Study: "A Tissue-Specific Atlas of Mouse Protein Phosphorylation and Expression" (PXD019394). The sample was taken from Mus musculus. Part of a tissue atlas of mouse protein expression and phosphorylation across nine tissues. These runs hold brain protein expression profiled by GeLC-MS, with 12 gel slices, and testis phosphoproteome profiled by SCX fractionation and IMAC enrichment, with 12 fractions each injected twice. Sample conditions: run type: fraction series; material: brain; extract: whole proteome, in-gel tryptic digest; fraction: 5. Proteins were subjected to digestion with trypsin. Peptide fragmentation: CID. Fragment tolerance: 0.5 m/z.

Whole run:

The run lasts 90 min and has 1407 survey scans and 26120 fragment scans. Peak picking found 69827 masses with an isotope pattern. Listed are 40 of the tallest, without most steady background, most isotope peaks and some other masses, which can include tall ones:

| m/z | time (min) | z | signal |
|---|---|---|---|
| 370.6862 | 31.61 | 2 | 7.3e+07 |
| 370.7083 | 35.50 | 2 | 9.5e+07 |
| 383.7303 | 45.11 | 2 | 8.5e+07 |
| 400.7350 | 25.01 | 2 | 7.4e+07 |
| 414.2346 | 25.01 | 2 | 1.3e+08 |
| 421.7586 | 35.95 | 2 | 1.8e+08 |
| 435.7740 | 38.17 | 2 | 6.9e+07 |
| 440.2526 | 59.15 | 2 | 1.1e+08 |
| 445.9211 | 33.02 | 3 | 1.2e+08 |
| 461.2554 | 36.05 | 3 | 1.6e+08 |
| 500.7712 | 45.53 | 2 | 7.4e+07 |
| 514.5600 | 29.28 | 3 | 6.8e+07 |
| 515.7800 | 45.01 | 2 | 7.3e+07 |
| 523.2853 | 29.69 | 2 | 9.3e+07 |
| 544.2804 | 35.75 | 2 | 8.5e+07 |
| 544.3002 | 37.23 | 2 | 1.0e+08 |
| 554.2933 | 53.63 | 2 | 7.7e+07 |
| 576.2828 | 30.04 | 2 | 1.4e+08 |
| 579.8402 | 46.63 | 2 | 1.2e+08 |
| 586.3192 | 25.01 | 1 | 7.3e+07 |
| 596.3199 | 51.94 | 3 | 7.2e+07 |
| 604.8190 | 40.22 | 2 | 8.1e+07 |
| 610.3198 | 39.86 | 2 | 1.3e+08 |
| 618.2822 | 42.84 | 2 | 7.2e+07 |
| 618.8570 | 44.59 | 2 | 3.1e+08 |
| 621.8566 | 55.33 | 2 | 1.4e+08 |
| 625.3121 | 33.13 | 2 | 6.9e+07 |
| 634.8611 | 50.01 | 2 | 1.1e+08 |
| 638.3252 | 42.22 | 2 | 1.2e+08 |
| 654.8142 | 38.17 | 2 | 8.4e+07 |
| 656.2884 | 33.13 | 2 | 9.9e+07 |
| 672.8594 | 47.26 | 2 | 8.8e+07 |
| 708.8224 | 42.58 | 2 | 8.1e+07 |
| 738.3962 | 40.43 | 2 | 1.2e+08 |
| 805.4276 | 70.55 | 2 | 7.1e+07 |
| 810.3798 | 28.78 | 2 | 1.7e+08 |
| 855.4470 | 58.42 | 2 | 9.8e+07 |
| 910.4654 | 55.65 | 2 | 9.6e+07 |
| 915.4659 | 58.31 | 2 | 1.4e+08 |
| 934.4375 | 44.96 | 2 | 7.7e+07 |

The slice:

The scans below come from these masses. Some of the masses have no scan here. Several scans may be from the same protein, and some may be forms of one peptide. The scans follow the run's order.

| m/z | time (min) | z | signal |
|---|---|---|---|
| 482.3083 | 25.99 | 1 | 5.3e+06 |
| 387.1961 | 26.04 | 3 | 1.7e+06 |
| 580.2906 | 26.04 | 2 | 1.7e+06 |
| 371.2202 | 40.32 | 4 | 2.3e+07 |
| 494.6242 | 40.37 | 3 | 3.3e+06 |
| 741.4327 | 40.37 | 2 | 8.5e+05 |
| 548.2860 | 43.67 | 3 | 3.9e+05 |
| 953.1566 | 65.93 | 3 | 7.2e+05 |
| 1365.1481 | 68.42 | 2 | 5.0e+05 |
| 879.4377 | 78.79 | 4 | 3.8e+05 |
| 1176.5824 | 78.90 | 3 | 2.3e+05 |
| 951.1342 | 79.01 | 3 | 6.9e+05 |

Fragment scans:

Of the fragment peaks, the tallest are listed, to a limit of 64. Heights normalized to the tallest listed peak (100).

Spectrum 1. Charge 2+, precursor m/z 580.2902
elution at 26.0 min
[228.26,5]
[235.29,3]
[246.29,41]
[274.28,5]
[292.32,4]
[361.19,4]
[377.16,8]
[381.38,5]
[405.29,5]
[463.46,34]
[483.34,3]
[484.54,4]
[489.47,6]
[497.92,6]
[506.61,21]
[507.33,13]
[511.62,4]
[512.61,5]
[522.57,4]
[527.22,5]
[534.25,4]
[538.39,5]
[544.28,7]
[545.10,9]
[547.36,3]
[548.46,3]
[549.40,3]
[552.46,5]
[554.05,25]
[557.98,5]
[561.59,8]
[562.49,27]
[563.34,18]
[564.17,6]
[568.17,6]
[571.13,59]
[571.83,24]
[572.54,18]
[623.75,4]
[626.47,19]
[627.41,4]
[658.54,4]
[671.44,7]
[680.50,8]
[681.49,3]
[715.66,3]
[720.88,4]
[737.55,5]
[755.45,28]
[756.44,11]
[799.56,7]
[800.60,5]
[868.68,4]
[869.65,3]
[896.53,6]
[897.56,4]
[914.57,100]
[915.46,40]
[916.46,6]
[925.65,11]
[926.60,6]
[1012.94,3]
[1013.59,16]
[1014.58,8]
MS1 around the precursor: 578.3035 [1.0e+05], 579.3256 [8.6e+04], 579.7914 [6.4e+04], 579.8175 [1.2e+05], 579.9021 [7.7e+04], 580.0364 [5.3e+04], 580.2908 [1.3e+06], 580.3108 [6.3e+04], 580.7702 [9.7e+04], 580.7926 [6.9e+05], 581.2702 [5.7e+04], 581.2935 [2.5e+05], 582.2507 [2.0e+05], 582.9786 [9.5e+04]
Possible identities:
#1 FSGIEHQDVK | 99%
From: RasGAP-activating-like protein 1 (Rasal1, Q9Z268)
Peak labels: 228.26: y2-H2O; 235.29: b2; 246.29: y2; 274.28: b3-H2O; 292.32: b3; 405.29: b4; 463.46: y8^2+; 489.47: y4; 571.13: parent-H2O^2+; 626.47: y5; 627.41: y5 iso1; 671.44: b6; 737.55: y6-H2O; 755.45: y6; 756.44: y6 iso1; 799.56: b7; 800.60: b7 iso1; 868.68: y7; 896.53: b8-H2O; 914.57: b8; 915.46: b8 iso1; 925.65: y8; 926.60: y8 iso1; 1013.59: b9; 1014.58: b9 iso1

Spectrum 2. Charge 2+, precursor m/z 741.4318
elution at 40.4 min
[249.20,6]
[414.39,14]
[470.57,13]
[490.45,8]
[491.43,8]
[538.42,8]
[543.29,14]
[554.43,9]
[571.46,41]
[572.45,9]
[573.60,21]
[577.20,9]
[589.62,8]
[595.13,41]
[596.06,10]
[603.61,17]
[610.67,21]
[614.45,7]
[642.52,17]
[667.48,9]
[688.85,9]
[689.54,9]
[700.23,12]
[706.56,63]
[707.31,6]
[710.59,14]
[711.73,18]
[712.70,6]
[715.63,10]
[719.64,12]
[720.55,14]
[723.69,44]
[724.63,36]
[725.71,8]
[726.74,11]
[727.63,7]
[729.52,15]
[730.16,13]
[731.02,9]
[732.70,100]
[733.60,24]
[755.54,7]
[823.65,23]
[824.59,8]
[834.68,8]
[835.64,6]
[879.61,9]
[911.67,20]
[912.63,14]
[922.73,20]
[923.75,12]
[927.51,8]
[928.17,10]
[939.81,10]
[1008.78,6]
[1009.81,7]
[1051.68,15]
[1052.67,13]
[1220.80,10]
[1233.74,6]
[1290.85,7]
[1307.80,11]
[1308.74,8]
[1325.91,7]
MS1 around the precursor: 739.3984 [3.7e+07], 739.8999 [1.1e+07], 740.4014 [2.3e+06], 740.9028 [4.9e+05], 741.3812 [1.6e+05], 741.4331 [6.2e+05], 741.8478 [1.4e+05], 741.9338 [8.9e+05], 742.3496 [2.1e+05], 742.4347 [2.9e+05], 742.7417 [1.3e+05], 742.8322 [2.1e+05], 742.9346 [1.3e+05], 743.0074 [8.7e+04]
Possible identities:
#1 YLHEVLRPVISR | 99%
From: RasGAP-activating-like protein 1 (Rasal1, Q9Z268)
Peak labels: 249.20: a2; 414.39: b3; 470.57: y8^2+; 543.29: b4; 554.43: y5-NH3 or b9^2+; 571.46: y5; 572.45: y5 iso1; 603.61: y10^2+; 614.45: a5; 642.52: b5; 710.59: y6-NH3; 732.70: parent-H2O^2+; 755.54: b6; 823.65: y7-NH3; 824.59: y7-NH3 iso1; 911.67: b7; 912.63: b7 iso1; 922.73: y8-NH3; 923.75: y8-NH3 iso1; 939.81: y8; 1008.78: b8; 1220.80: b10; 1290.85: b11-NH3; 1307.80: b11; 1308.74: b11 iso1

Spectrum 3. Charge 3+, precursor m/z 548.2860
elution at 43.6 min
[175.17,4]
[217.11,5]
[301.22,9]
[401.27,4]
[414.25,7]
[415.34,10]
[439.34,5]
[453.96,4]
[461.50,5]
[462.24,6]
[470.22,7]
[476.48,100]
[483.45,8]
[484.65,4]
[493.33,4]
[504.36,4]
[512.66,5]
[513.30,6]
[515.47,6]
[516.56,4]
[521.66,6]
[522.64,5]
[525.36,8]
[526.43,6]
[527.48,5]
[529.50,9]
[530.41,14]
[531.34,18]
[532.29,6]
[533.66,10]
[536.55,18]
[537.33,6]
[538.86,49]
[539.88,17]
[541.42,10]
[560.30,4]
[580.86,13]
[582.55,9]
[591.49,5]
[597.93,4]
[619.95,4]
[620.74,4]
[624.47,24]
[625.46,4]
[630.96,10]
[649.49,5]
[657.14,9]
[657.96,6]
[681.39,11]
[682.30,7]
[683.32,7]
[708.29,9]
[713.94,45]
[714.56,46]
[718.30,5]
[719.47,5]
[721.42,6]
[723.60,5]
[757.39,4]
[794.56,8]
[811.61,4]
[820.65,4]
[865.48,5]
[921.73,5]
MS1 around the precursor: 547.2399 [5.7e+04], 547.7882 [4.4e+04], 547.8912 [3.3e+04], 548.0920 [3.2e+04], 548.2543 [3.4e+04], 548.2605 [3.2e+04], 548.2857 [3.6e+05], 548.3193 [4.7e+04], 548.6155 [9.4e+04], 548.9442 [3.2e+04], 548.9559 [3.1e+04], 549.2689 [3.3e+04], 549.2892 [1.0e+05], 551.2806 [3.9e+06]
Possible identities:
#1 SSPGSVAASPSGGGGRRR | 60%
#2 anything else | 40%
From: Oxysterol-binding protein-related protein 10 (Osbpl10, S4R1M9), if the peptide is right
Peak labels: 301.22: y5^2+ or a4; 529.50: y11^2+; 541.42: b14-H2O^2+; 657.14: b16^2+ or b8

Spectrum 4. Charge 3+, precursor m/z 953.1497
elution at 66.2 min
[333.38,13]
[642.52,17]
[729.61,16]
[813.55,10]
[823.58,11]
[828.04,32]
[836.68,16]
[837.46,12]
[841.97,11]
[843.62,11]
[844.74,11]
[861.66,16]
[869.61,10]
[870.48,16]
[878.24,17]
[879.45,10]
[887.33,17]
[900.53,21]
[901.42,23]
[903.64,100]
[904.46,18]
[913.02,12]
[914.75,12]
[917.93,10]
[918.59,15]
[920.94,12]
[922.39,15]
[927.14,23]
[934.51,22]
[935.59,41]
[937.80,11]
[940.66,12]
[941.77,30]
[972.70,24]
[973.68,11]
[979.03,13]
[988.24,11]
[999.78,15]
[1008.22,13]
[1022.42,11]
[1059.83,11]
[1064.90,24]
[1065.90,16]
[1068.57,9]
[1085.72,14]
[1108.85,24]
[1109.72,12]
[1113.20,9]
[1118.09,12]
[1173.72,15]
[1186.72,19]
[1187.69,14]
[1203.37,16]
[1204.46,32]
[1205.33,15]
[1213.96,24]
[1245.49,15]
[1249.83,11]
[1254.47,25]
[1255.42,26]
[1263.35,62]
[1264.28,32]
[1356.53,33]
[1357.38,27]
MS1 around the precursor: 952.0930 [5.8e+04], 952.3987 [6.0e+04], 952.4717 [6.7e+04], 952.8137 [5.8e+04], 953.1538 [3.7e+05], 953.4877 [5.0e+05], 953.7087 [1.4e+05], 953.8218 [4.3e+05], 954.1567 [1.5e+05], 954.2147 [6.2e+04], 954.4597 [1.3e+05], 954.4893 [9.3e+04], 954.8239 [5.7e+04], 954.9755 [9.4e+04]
Possible identities:
#1 KTDLSEQVSN(+0.98)GPVESVTLENSPLVWK | 80%
#2 anything else | 20%
From: Striatin-4 (Strn4, P58404), if the peptide is right
Peak labels: 333.38: y2; 642.52: y5; 729.61: y6; 836.68: b16^2+; 843.62: y7; 878.24: y16^2+ or b17-H2O^2+; 887.33: b17^2+; 901.42: b8; 935.59: y17^2+; 972.70: y8; 973.68: y8 iso1; 979.03: y18^2+; 1008.22: b19^2+; 1085.72: y9; 1108.85: b21^2+; 1186.72: y10; 1187.69: y10 iso1; 1213.96: b23^2+; 1263.35: b24^2+; 1356.53: b25^2+ or b13

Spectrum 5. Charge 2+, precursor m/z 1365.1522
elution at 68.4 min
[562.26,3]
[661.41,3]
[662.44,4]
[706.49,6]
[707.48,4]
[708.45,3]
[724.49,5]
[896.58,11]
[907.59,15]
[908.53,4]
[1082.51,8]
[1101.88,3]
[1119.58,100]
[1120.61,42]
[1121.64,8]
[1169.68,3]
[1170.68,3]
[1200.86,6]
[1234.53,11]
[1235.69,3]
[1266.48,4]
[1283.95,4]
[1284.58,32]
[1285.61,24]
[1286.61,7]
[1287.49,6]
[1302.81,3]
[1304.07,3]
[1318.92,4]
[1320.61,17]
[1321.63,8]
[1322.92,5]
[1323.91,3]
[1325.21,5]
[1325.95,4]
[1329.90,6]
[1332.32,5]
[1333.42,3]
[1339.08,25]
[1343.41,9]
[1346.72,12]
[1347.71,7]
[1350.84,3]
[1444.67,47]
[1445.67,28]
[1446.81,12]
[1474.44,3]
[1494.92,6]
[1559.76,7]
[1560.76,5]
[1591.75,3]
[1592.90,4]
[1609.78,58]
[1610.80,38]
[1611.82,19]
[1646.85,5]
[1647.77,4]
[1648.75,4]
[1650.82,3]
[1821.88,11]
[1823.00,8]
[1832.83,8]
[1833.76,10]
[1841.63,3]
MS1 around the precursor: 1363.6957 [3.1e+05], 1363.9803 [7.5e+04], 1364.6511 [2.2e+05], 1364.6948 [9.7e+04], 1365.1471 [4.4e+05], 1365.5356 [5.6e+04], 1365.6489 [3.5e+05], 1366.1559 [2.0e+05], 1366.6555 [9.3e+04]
Possible identities:
#1 THSAITLGDWSDPLDPDAEAQAVYR isolated at M+1 | 90%
From: RasGAP-activating-like protein 1 (Rasal1, Q9Z268)
Peak labels: 706.49: b7-H2O; 724.49: b7; 896.58: b9; 907.59: y8; 908.53: y8 iso1; 1082.51: b10; 1119.58: y10; 1120.61: y10 iso1; 1169.68: b11; 1234.53: y11; 1235.69: y11 iso1; 1284.58: b12; 1285.61: b12 iso1; 1444.67: y13; 1445.67: y13 iso1; 1559.76: y14; 1560.76: y14 iso1; 1591.75: b15-H2O; 1592.90: b15-H2O iso1; 1609.78: b15; 1610.80: b15 iso1; 1646.85: y15; 1647.77: y15 iso1; 1821.88: b17; 1823.00: b17 iso1; 1832.83: y16; 1833.76: y16 iso1

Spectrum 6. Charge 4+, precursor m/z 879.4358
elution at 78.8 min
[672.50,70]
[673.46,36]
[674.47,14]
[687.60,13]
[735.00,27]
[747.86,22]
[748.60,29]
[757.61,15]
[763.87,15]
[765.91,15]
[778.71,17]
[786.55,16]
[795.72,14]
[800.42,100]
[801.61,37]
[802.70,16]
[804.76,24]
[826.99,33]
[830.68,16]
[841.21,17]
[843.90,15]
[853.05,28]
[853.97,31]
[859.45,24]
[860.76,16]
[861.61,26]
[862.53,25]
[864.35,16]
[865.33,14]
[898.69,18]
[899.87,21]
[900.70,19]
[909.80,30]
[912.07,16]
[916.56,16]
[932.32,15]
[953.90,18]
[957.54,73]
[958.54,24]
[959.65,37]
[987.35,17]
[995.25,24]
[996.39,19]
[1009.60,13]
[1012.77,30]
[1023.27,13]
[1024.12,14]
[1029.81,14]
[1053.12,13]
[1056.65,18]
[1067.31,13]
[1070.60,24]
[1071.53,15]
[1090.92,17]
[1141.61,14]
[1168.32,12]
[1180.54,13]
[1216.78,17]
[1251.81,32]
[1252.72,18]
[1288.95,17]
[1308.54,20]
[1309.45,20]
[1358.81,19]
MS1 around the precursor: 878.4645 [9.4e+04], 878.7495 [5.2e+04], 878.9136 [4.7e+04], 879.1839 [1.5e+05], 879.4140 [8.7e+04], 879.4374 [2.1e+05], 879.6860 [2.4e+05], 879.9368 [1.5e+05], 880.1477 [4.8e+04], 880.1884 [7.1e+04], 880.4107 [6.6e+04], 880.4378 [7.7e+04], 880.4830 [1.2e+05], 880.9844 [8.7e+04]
Possible identities:
#1 VRDFLDQLVDVDEDEEAGGPAC(+57.02)ALVQPSTIVR isolated at M+1 | 80%
#2 VRDFLDQ(+0.98)LVDVDEDEEAGGPAC(+57.02)ALVQPSTIVR | 5%
#3 anything else | 15%
The extra dalton could be deamidation or an isotope peak.
From: RasGAP-activating-like protein 1 (Rasal1, Q9Z268)
Peak labels for the leading candidate: 672.50: y6; 673.46: y6 iso1; 800.42: y7; 801.61: y7 iso1; 830.68: b14^2+; 959.65: b16^2+; 995.25: b17^2+; 1012.77: y9; 1251.81: b23^2+; 1308.54: b24^2+

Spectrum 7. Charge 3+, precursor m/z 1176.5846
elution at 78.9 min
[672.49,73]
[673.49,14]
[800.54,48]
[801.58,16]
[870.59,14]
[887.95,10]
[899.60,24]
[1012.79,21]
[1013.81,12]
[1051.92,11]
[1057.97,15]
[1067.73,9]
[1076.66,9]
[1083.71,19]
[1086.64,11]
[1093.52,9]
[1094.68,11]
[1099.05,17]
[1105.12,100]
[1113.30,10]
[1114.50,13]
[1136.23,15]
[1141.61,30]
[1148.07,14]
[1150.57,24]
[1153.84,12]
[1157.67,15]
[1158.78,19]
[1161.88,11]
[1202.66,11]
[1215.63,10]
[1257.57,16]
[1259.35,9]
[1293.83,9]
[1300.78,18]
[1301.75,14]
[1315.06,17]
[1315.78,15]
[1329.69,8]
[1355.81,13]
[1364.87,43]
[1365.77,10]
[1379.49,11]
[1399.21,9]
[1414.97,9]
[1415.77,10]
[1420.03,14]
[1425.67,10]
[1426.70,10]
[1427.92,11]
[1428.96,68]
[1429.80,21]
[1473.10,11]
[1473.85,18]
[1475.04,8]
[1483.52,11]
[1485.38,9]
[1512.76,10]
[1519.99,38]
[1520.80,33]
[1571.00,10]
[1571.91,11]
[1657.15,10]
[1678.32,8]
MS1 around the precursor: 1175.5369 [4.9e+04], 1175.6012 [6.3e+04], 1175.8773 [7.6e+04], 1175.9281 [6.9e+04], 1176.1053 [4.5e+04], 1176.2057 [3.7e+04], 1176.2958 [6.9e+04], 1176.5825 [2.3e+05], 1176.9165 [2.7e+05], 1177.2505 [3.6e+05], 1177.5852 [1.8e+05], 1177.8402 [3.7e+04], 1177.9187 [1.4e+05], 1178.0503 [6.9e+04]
Possible identities:
#1 VRDFLDQLVDVDEDEEAGGPAC(+71.04)ALVQPSTIVR | 40%
#2 anything else | 60%
From: RasGAP-activating-like protein 1 (Rasal1, Q9Z268), if the peptide is right
Peak labels: 672.49: y6; 673.49: y6 iso1; 800.54: y7; 801.58: y7 iso1; 870.59: y17^2+; 899.60: y8; 1012.79: y9; 1013.81: y9 iso1; 1083.71: y10; 1086.64: b9; 1114.50: y21^2+; 1136.23: b21^2+; 1300.78: b11; 1301.75: b11 iso1; 1355.81: b25-H2O^2+; 1364.87: b25^2+; 1415.77: b12; 1428.96: b26^2+

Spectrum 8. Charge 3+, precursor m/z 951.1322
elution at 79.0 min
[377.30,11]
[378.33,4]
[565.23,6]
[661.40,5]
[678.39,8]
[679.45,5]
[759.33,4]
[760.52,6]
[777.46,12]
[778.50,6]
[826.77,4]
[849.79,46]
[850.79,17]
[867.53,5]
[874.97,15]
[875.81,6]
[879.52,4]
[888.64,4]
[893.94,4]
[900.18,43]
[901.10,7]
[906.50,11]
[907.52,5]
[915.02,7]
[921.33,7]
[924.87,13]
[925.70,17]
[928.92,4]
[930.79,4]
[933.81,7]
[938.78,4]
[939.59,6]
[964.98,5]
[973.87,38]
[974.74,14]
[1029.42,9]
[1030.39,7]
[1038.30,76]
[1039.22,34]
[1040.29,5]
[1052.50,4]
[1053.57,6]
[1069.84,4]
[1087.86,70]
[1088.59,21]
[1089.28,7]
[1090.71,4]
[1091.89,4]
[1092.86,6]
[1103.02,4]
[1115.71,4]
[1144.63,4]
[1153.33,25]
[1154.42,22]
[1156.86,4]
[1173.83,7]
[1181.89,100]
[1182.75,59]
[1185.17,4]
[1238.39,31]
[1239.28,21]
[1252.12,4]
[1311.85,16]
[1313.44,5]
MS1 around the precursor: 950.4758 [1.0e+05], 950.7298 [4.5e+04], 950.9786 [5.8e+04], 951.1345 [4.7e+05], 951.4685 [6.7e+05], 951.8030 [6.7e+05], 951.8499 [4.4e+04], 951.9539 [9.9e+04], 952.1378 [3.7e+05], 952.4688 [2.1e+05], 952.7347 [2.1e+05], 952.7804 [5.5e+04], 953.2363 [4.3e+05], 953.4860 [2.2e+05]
Possible identities:
#1 NDFLGMVEFTPQTLQQKPPN(+0.98)GWFR | 35%
#2 NDFLGMVEFTPQTLQQ(+0.98)KPPNGWFR | 15%
#3 NDFLGMVEFTPQ(+0.98)TLQQKPPNGWFR | 10%
#4 NDFLGMVEFTPQTLQ(+0.98)QKPPNGWFR | 10%
#5 anything else | 30%
The doubt is over which residue is modified.
From: RasGAP-activating-like protein 1 (Rasal1, Q9Z268), if the peptide is right
Peak labels for the leading candidate: 377.30: b3; 378.33: b3 iso1; 661.40: b6-NH3; 678.39: b6; 777.46: y6 or b7; 849.79: y14^2+; 874.97: y22^3+; 900.18: y15^2+; 906.50: b8; 907.52: b8 iso1; 925.70: b16^2+; 973.87: y16^2+; 1038.30: y17^2+ or b18^2+; 1053.57: b9; 1087.86: y18^2+; 1153.33: y19^2+; 1181.89: y20^2+; 1238.39: y21^2+; 1311.85: y22^2+

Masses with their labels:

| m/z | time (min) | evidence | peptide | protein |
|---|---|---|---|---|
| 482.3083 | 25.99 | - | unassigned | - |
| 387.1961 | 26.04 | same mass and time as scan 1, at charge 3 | FSGIEHQDVK | Rasal1 |
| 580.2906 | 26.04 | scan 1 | FSGIEHQDVK | Rasal1 |
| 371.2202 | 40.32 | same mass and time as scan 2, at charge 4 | YLHEVLRPVISR | Rasal1 |
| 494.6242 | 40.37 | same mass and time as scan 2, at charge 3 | YLHEVLRPVISR | Rasal1 |
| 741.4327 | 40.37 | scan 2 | YLHEVLRPVISR | Rasal1 |
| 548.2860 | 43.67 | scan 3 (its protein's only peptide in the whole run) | SSPGSVAASPSGGGGRRR (uncertain) | Osbpl10, if the peptide is right (rests on one peptide) |
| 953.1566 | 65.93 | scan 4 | KTDLSEQVSN(+0.98)GPVESVTLENSPLVWK (uncertain) | Strn4, if the peptide is right |
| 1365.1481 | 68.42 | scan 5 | THSAITLGDWSDPLDPDAEAQAVYR isolated at M+1 | Rasal1 |
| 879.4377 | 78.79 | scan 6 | VRDFLDQLVDVDEDEEAGGPAC(+57.02)ALVQPSTIVR isolated at M+1 (uncertain) | Rasal1 |
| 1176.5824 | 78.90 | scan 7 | VRDFLDQLVDVDEDEEAGGPAC(+71.04)ALVQPSTIVR (only a guess) | Rasal1, if the peptide is right |
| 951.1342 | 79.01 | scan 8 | NDFLGMVEFTPQTLQQKPPN(+0.98)GWFR (only a guess) | Rasal1, if the peptide is right |

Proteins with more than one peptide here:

- Scans 1, 2, 5 and 6: 4 peptides of RasGAP-activating-like protein 1 (Rasal1, Q9Z268). These scans cover residues 361-372, 451-460, 537-568 and 707-731 of its 799 residues. Scans 7 and 8 may belong here too.